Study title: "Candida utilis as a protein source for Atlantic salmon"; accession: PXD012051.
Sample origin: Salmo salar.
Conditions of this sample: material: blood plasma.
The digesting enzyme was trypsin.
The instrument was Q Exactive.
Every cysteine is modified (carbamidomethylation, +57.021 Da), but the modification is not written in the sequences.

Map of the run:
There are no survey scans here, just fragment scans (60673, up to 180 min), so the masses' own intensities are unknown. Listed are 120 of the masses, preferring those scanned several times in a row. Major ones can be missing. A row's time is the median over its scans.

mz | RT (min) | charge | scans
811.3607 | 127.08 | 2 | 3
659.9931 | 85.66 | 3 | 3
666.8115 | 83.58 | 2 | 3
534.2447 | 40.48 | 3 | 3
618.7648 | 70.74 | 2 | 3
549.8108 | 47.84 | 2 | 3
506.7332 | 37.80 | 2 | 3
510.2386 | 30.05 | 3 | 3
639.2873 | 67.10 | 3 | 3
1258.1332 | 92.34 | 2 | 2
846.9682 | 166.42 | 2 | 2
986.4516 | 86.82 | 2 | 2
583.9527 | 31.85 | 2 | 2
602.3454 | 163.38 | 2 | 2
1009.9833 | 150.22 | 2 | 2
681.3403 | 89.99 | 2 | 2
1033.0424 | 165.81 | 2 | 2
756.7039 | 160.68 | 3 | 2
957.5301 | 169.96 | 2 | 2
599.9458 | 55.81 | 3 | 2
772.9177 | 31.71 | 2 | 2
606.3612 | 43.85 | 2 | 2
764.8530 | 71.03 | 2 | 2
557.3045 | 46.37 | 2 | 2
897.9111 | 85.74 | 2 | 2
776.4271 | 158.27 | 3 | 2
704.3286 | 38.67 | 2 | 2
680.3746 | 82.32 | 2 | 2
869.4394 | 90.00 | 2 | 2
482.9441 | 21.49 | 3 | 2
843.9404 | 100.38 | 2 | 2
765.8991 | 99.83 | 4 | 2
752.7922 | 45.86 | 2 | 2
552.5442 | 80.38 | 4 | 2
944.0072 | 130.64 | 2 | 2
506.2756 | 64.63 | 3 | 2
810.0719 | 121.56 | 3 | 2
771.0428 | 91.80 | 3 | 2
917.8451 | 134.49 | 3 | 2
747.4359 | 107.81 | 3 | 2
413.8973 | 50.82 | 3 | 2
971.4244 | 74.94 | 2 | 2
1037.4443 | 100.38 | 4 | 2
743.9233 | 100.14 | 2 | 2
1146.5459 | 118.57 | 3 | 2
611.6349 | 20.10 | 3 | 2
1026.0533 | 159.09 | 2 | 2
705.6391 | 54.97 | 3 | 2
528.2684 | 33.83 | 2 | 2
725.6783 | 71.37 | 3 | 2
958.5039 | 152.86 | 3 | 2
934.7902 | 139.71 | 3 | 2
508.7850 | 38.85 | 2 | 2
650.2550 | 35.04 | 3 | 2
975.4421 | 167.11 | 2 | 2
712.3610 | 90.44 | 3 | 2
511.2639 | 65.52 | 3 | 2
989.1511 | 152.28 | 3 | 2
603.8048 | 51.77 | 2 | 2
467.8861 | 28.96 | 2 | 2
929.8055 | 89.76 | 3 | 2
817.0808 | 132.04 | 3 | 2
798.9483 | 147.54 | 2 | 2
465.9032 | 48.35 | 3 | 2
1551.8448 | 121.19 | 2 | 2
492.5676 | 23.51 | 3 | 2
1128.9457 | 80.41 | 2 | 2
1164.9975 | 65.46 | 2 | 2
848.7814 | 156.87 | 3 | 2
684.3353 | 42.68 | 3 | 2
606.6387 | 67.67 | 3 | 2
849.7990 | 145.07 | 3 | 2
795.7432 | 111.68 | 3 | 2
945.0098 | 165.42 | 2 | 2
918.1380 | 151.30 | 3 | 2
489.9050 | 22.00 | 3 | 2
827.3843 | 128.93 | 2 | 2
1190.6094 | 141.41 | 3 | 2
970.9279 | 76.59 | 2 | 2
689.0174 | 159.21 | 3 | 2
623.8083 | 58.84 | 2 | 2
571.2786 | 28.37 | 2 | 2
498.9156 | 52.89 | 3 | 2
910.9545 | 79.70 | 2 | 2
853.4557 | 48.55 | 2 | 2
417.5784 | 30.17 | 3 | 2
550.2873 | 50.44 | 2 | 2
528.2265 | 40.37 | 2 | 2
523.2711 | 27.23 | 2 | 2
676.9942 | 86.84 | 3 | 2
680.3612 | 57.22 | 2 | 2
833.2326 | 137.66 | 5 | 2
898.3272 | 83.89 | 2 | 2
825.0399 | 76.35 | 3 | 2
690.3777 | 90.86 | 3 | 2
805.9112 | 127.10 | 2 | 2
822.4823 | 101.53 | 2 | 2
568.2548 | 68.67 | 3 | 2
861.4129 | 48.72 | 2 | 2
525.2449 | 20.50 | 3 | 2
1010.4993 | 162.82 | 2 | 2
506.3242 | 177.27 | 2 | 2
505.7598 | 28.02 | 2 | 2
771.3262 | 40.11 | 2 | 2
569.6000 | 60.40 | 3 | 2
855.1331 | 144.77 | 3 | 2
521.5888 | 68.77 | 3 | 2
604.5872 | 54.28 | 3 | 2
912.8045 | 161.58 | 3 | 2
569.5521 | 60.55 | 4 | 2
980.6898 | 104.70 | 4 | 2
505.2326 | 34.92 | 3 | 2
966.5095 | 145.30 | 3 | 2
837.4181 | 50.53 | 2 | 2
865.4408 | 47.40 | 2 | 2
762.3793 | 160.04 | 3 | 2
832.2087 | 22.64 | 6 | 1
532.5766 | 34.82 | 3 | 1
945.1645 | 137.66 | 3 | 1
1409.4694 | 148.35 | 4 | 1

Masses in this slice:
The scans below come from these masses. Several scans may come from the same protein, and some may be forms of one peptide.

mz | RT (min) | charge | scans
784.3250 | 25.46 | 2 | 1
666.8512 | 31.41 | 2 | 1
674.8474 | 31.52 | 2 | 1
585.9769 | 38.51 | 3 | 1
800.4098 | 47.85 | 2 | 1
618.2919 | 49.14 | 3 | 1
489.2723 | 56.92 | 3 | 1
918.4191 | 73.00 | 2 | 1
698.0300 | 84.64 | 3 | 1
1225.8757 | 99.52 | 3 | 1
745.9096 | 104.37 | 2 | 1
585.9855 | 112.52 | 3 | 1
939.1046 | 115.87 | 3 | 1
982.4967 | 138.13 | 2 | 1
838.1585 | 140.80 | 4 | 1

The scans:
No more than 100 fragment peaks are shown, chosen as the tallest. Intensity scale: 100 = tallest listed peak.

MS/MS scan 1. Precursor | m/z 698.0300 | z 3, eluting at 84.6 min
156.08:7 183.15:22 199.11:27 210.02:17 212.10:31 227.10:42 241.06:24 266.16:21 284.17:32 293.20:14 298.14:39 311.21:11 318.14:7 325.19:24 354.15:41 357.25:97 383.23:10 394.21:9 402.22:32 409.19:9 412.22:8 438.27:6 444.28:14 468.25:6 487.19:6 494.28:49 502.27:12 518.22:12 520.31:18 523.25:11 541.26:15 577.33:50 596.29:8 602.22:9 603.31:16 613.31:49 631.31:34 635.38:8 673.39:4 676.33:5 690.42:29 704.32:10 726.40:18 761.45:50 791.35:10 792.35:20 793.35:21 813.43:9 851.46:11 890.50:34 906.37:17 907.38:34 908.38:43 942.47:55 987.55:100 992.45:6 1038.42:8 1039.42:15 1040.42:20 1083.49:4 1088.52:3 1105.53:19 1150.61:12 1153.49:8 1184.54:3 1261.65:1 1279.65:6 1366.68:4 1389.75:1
Proposed peptide: KCIPNLSEYPEAIGYPIK
Match confidence: confident, 99%
Fragment ions: 199.11 [internal PE-CO], 212.10 [internal PN], 227.10 [internal PE], 298.14 [internal PEA], 318.14 [internal GYP], 325.19 [internal IPN], 357.25 [y3], 402.22 [b3], 438.27 [internal IPNL], 494.28 [y9 2+], 520.31 [y4], 541.26 [internal PNLSE], 577.33 [y5], 596.29 [b5-NH3], 613.31 [b5], 631.31 [internal PEAIGY], 673.39 [y6-NH3], 690.42 [y6], 704.32 [internal PNLSEY], 726.40 [b6], 761.45 [y7], 813.43 [b7], 890.50 [y8], 942.47 [b8], 987.55 [y9], 1105.53 [b9], 1150.61 [y10], 1261.65 [y11-H2O], 1279.65 [y11], 1366.68 [y12]

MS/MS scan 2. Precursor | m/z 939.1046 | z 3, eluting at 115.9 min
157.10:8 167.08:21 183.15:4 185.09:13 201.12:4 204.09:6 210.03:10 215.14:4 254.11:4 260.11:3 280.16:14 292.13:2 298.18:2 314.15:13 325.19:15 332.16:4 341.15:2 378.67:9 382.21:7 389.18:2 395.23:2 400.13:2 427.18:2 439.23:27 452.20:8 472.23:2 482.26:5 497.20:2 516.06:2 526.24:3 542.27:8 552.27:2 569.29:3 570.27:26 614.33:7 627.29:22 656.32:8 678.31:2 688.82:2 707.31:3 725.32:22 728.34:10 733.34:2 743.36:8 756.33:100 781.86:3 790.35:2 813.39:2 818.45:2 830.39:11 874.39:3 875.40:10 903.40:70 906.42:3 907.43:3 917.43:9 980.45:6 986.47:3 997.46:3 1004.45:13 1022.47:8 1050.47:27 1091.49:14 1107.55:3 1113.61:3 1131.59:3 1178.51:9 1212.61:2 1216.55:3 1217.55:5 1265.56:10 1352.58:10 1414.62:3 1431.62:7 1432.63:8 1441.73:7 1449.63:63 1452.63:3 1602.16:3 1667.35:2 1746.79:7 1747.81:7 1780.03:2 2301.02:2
Proposed peptide: VTPPSQSCN(+0.98)TTVDTSTM(+15.99)LSRCSVLR at M+1
Match confidence: unlikely, 30%
Lower-ranked matches: VTPPSQ(+0.98)SCNTTVDTSTM(+15.99)LSRCSVLR at M+1 - unlikely, 10%; VTPPSQSCNTTVDTSTM(+15.99)LSRCSVLR at M+2 - unlikely, 5%; something else - possible, 55%
The 1 Da shift has two readings: isotope or deamidation.
Fragment ions (best match): 201.12 [b2], 280.16 [b3-H2O], 298.18 [b3], 395.23 [b4], 439.23 [y7 2+], 482.26 [b5], 569.29 [y9 2+], 1050.47 [y18-H2O 2+]

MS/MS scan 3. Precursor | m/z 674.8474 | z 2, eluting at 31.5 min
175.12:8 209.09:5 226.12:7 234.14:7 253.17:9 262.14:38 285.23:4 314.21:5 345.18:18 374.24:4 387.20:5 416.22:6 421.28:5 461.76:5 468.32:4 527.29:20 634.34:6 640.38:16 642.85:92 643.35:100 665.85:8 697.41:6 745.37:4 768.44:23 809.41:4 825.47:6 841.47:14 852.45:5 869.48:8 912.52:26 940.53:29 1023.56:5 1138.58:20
Proposed peptide: IREQLQTAM(+15.99)DK
Match confidence: confident, 99%
Fragment ions: 253.17 [b2-NH3], 262.14 [y2], 345.18 [y3-CH4SO], 416.22 [y4-CH4SO], 461.76 [b8-H2O 2+], 527.29 [b4], 640.38 [b5], 642.85 [prec-CH4SO 2+], 643.35 [prec-CH4SO 2+ 13C], 665.85 [prec-H2O 2+], 768.44 [b6], 852.45 [b7-NH3], 869.48 [b7], 912.52 [a8], 940.53 [b8], 1023.56 [b9-CH4SO]

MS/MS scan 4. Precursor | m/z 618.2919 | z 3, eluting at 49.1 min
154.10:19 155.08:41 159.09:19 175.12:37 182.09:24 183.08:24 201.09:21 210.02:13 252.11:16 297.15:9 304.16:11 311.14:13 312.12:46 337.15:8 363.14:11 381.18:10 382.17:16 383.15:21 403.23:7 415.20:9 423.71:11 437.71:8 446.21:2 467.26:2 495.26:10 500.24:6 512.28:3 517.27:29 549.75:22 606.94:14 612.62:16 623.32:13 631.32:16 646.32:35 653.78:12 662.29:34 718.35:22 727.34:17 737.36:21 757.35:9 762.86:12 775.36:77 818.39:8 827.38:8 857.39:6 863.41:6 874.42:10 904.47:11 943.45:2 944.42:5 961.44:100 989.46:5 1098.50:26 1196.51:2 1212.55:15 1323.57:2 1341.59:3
Proposed peptide: QAEALQNHWEENVER
Match confidence: confident, 99%
Fragment ions: 159.09 [Imm-W], 175.12 [y1], 182.09 [b2-H2O], 183.08 [b2-NH3], 201.09 [internal AE], 252.11 [internal NH], 304.16 [y2], 311.14 [b3-H2O], 312.12 [b3-NH3], 382.17 [b4-H2O], 383.15 [b4-NH3], 403.23 [y3], 437.71 [b8-H2O 2+], 495.26 [b5-H2O], 500.24 [y4-NH3], 517.27 [y4], 549.75 [y8 2+], 612.62 [prec-NH3 3+], 623.32 [b6-H2O], 646.32 [y5], 662.29 [y10-NH3 2+], 727.34 [y11 2+], 737.36 [b7-H2O], 757.35 [y6-H2O], 762.86 [y12 2+], 775.36 [y6], 827.38 [y13 2+], 874.42 [b8-H2O], 944.42 [y7-NH3], 961.44 [y7], 1098.50 [y8], 1212.55 [y9], 1323.57 [y10-NH3]

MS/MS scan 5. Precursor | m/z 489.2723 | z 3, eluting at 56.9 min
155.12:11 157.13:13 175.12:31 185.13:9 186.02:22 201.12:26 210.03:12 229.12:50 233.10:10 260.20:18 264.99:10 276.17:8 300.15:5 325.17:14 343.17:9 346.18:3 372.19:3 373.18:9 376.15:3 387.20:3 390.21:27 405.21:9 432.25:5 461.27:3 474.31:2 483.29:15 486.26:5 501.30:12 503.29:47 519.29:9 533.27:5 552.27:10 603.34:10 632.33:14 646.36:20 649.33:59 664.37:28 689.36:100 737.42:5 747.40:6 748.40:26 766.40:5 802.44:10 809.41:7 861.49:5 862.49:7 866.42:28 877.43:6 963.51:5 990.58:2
Proposed peptide: KTVATYLGEIQSR
Match confidence: confident, 99%
Fragment ions: 175.12 [y1], 201.12 [internal TV], 300.15 [internal LGE], 390.21 [y3], 483.29 [b5-H2O], 486.26 [y4-NH3], 501.30 [b5], 503.29 [y4], 632.33 [y5], 664.37 [b6], 689.36 [y6], 802.44 [y7], 963.51 [b9]
Probable second peptide in the scan: VEVPFTER, charge 2, m/z 488.76; its peaks: 229.12 [b2], 405.21 [y3], 552.27 [y4], 649.33 [y5], 748.40 [y6]

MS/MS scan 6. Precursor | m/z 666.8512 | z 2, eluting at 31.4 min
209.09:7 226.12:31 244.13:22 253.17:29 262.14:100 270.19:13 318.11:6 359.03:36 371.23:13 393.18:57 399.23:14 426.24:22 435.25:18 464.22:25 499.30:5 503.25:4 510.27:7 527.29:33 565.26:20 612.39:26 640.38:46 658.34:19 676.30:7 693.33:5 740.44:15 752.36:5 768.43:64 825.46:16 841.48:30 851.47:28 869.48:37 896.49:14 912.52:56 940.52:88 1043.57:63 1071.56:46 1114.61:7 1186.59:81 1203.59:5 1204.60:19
Relative to scan 3, this peptide measures about 15.99 Da lighter. The peaks in common include scan 3's b4, b5, b6, b7, b8 and y2.
Proposed peptide: IREQLQTAMDK
Match confidence: confident, 99%
Fragment ions: 244.13 [y2-H2O], 253.17 [b2-NH3], 262.14 [y2], 270.19 [b2], 318.11 [internal AMD], 393.18 [y3], 399.23 [b3], 426.24 [b7-H2O 2+], 435.25 [b7 2+], 464.22 [y4], 499.30 [a4], 510.27 [b4-NH3], 527.29 [b4], 565.26 [y5], 640.38 [b5], 658.34 [prec-NH3 2+], 676.30 [y6-NH3], 693.33 [y6], 740.44 [a6], 768.43 [b6], 841.48 [a7], 851.47 [b7-H2O], 869.48 [b7], 912.52 [a8], 940.52 [b8], 1043.57 [a9], 1071.56 [b9], 1186.59 [b10]

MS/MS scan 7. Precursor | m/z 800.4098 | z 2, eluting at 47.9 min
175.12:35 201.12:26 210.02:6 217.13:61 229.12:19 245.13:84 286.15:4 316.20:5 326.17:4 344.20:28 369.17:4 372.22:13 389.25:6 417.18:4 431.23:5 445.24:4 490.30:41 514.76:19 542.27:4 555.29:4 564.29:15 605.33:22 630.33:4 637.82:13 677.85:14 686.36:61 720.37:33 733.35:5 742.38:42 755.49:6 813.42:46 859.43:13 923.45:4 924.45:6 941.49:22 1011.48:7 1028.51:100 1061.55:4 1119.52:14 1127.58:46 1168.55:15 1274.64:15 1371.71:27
Proposed peptide: VEPFVSQAHDTTIR
Match confidence: confident, 99%
Fragment ions: 175.12 [y1], 201.12 [a2], 217.13 [internal PF-CO], 229.12 [b2], 245.13 [internal PF], 326.17 [b3], 344.20 [internal PFV], 372.22 [y3-NH3], 389.25 [y3], 431.23 [internal PFVS], 490.30 [y4], 514.76 [y9 2+], 555.29 [y10-H2O 2+], 564.29 [y10 2+], 605.33 [y5], 630.33 [internal PFVSQA], 637.82 [y11 2+], 677.85 [y12-NH3 2+], 686.36 [y12 2+], 742.38 [y6], 813.42 [y7], 923.45 [y8-H2O], 924.45 [y8-NH3], 941.49 [y8], 1011.48 [y9-NH3], 1028.51 [y9], 1127.58 [y10], 1274.64 [y11], 1371.71 [y12]

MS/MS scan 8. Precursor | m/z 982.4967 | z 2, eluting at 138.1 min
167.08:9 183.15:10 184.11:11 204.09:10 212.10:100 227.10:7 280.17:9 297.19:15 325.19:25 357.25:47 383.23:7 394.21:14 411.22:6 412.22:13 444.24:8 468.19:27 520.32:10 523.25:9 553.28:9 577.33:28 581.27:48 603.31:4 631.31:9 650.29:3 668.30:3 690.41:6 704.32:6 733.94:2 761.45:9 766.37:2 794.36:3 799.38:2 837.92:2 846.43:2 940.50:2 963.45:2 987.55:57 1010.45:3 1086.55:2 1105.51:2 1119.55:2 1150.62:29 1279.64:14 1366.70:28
Relative to scan 1, this peptide measures about 128.09 Da lighter. Shared peaks include scan 1's y4, y5, y6, y7, y9, y10, y11 and y12.
Proposed peptide: CIPNLSEYPEAIGYPIK
Match confidence: confident, 99%
Fragment ions: 184.11 [internal PN-CO], 212.10 [internal PN], 227.10 [internal PE], 325.19 [internal IPN], 357.25 [y3], 411.22 [internal PEAI], 412.22 [internal PNLS], 468.19 [b4-NH3], 520.32 [y4], 577.33 [y5], 581.27 [b5-NH3], 631.31 [internal PEAIGY], 668.30 [b6-NH3], 690.41 [y6], 704.32 [internal PNLSEY], 761.45 [y7], 987.55 [y9], 1150.62 [y10], 1279.64 [y11], 1366.70 [y12]

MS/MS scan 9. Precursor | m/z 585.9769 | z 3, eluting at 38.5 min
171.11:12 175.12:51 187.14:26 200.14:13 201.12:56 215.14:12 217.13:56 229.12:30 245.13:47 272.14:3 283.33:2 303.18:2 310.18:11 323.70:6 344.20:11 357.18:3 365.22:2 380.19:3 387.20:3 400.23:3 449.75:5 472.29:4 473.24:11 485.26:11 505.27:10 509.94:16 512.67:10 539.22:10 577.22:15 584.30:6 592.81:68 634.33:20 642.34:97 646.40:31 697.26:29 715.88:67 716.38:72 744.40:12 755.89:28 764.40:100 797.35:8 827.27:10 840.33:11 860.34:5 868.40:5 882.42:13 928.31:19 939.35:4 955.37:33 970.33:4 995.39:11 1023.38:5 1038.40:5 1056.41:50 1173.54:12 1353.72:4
Against scan 7, this peptide measures about 156.10 Da heavier. Recurring here: that scan's b2 and y1. Moved by the same mass, divided by the ion's charge: that scan's y4 to 646.40 (y5 here), y9 2+ to 592.81 (y10 2+ here), y10 2+ to 642.34 (y11 2+ here), y11 2+ to 715.88 (y12 2+ here), y12 2+ to 764.40 (y13 2+ here).
Proposed peptide: VEPFVSQAHDTTIRR
Match confidence: confident, 99%
Fragment ions: 175.12 [y1], 187.14 [internal TI-CO], 201.12 [a2], 215.14 [internal TI], 217.13 [internal PF-CO], 229.12 [b2], 245.13 [internal PF], 323.70 [y5 2+], 344.20 [internal PFV], 449.75 [y7 2+], 472.29 [internal TTIR], 473.24 [b4], 485.26 [y8 2+], 509.94 [y13 3+], 584.30 [y10-NH3 2+], 592.81 [y10 2+], 642.34 [y11 2+], 646.40 [y5], 715.88 [y12 2+], 716.38 [y12 2+ 13C], 744.40 [y6-NH3], 755.89 [y13-NH3 2+], 764.40 [y13 2+]

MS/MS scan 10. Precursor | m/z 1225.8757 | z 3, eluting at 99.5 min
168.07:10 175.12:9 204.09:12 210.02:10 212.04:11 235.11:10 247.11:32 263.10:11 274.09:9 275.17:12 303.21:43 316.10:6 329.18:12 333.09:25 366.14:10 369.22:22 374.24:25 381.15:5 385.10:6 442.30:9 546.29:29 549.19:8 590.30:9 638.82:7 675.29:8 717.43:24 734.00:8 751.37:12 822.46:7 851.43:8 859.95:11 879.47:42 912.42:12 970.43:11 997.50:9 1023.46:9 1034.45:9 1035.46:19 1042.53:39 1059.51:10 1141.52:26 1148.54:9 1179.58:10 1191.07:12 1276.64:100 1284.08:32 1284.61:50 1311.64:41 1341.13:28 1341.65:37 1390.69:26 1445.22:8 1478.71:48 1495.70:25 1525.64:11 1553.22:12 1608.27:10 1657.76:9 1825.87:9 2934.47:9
Proposed peptide: FDNGDCGDLLGEVTIEDCCLNPHYGYIGADRK at M+2
Match confidence: probable, 90%
Fragment ions: 235.11 [a2], 263.10 [b2], 303.21 [y2], 333.09 [internal GDC], 546.29 [y5], 549.19 [b5], 590.30 [y10 2+], 638.82 [y11 2+], 822.46 [y7], 879.47 [y8], 912.42 [y15 2+], 1034.45 [y17 2+], 1042.53 [y9], 1141.52 [y19 2+], 1179.58 [y10], 1191.07 [y20 2+], 1276.64 [y11], 1284.08 [y22 2+], 1390.69 [y12]

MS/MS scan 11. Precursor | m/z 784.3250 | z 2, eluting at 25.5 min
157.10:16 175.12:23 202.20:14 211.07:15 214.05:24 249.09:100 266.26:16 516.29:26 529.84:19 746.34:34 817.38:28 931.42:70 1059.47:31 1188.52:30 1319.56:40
Proposed peptide: TM(+15.99)MEQNADDVQNR
Match confidence: confident, 99%
Fragment ions: 175.12 [y1], 249.09 [b2], 516.29 [y4], 746.34 [y6], 817.38 [y7], 931.42 [y8], 1188.52 [y10], 1319.56 [y11]

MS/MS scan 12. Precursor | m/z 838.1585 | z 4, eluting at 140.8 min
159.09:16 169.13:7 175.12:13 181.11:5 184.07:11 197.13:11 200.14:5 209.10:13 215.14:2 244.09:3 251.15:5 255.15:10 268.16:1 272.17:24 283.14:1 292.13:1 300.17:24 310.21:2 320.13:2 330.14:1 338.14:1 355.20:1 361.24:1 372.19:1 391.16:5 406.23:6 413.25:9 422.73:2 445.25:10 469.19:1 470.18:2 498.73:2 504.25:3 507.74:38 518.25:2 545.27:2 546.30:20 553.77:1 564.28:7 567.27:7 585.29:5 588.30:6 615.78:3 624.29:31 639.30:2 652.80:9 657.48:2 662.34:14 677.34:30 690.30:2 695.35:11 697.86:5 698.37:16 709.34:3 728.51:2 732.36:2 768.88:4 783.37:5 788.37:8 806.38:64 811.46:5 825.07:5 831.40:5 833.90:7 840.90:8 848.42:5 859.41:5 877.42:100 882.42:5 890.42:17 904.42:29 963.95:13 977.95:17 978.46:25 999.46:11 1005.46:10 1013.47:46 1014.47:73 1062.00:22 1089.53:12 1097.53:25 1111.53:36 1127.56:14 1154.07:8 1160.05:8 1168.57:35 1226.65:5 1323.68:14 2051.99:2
Proposed peptide: LWSEEFGFTVTIDNQANVALMMTKHHGNR at M+3
Match confidence: unlikely, 25%
Lower-ranked matches: something else - likely, 75%
Fragment ions: 159.09 [Imm-W], 175.12 [y1], 272.17 [a2], 300.17 [b2], 697.86 [y12 2+], 1111.53 [y9], 2051.99 [b18]

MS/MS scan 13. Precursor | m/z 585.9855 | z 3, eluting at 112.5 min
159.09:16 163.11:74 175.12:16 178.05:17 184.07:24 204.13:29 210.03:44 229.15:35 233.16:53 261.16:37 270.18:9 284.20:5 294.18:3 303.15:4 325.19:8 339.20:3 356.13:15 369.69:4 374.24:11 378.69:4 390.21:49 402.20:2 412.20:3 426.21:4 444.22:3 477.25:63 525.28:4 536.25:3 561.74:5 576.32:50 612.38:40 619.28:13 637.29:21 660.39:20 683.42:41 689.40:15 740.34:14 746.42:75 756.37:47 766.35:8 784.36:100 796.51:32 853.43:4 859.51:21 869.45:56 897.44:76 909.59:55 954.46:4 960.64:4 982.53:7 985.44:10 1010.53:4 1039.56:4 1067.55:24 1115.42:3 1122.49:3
Proposed peptide: YRDTTFLLGIVSWGK
Match confidence: confident, 99%
Fragment ions: 159.09 [Imm-W], 204.13 [y2], 233.16 [internal FL-CO], 261.16 [internal FL], 270.18 [internal GIV], 284.20 [internal LLG], 303.15 [b2-NH3], 374.24 [internal FLL], 390.21 [y3], 477.25 [y4], 536.25 [b4], 576.32 [y5], 619.28 [b5-H2O], 637.29 [b5], 689.40 [y6], 746.42 [y7], 756.37 [a6], 766.35 [b6-H2O], 784.36 [b6], 859.51 [y8], 869.45 [a7], 897.44 [b7], 982.53 [a8], 1010.53 [b8], 1039.56 [a9], 1067.55 [b9]

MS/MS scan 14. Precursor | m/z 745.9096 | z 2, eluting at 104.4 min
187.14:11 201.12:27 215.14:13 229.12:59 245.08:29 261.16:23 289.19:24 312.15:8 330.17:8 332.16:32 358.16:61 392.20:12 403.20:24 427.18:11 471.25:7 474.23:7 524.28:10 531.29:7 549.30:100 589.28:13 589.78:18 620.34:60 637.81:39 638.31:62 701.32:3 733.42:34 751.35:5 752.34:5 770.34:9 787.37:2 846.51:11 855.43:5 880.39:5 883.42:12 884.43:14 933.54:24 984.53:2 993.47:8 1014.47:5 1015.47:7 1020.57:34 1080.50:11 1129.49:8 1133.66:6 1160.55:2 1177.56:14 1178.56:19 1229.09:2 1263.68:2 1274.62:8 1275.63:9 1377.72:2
Proposed peptide: IDELSSLIAPYAAK
Match confidence: confident, 99%
Fragment ions: 201.12 [a2], 229.12 [b2], 245.08 [internal DE], 289.19 [y3], 330.17 [a3], 332.16 [internal APY], 358.16 [b3], 403.20 [internal APYA], 471.25 [b4], 549.30 [y5], 620.34 [y6], 733.42 [y7], 846.51 [y8], 933.54 [y9], 1020.57 [y10], 1133.66 [y11], 1377.72 [y13]

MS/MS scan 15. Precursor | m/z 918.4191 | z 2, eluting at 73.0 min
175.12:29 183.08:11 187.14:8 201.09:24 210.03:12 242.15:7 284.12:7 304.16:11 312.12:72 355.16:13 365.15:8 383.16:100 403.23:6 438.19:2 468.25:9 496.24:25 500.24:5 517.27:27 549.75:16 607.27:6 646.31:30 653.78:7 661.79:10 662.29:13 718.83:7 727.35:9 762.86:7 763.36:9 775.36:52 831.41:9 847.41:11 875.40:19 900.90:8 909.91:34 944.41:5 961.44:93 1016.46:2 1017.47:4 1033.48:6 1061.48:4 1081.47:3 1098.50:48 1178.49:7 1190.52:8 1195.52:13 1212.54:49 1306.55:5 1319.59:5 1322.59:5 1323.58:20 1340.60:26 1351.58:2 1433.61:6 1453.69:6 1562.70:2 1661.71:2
Against scan 4, this peptide measures about 17.03 Da lighter. The peaks in common include that scan's y5, y6, y7, y8, y8 2+, y9, y11 2+ and y12 2+.
Proposed peptide: (-17.03)-QAEALQNHWEENVER
Match confidence: confident, 99%
Fragment ions: 175.12 [y1], 183.08 [b2], 201.09 [internal AE], 242.15 [internal LQ], 284.12 [a3], 304.16 [y2], 312.12 [b3], 355.16 [a4], 365.15 [b4-H2O], 383.16 [b4], 403.23 [y3], 438.19 [internal NHW], 468.25 [a5], 496.24 [b5], 500.24 [y4-NH3], 517.27 [y4], 549.75 [y8 2+], 607.27 [b6-NH3], 646.31 [y5], 661.79 [y10-H2O 2+], 662.29 [y10-NH3 2+], 718.83 [y11-NH3 2+], 727.35 [y11 2+], 762.86 [y12 2+], 763.36 [y12 2+ 13C], 775.36 [y6], 875.40 [b8], 909.91 [prec-NH3 2+], 944.41 [y7-NH3], 961.44 [y7], 1061.48 [b9], 1081.47 [y8-NH3], 1098.50 [y8], 1190.52 [b10], 1195.52 [y9-NH3], 1212.54 [y9], 1322.59 [y10-H2O], 1323.58 [y10-NH3], 1340.60 [y10], 1433.61 [b12], 1453.69 [y11], 1661.71 [b14]

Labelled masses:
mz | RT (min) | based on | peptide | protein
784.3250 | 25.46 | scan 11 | TM(+15.99)MEQNADDVQNR | apoeb
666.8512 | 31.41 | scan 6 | IREQLQTAMDK | apoeb
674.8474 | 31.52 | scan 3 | IREQLQTAM(+15.99)DK | apoeb
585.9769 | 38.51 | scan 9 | VEPFVSQAHDTTIRR | apoeb
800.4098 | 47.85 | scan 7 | VEPFVSQAHDTTIR | apoeb
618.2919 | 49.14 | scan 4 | QAEALQNHWEENVER | apoeb
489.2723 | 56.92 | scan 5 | KTVATYLGEIQSR | a variant or close relative of apoeb
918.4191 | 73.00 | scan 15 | (-17.03)-QAEALQNHWEENVER | apoeb
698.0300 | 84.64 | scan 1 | KCIPNLSEYPEAIGYPIK | Properdin (A0A1S3LII4)
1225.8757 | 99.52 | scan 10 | FDNGDCGDLLGEVTIEDCCLNPHYGYIGADRK at M+2 | Properdin (A0A1S3LII4)
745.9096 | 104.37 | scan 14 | IDELSSLIAPYAAK | apoeb
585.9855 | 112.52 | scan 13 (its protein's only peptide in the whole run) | YRDTTFLLGIVSWGK | Coagulation factor VII (A0A1S3MXD2) (rests on one peptide)
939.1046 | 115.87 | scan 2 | VTPPSQSCN(+0.98)TTVDTSTM(+15.99)LSRCSVLR at M+1 (only a guess) | vwf, if the peptide is right
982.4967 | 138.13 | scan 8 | CIPNLSEYPEAIGYPIK | Properdin (A0A1S3LII4)
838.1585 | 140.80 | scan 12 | LWSEEFGFTVTIDNQANVALMMTKHHGNR at M+3 (only a guess) | vwf, if the peptide is right

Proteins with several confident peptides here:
- Scans 1, 8 and 10: 3 peptides of Properdin (LOC106566833, A0A1S3LII4). These scans cover residues 29-60 and 397-414 of its 447 residues.
- Scans 3, 4, 5, 6, 7, 9, 11, 14 and 15: 7 peptides of Apolipoprotein Eb (apoeb, A0A1S3N6Y0) or of its close relatives.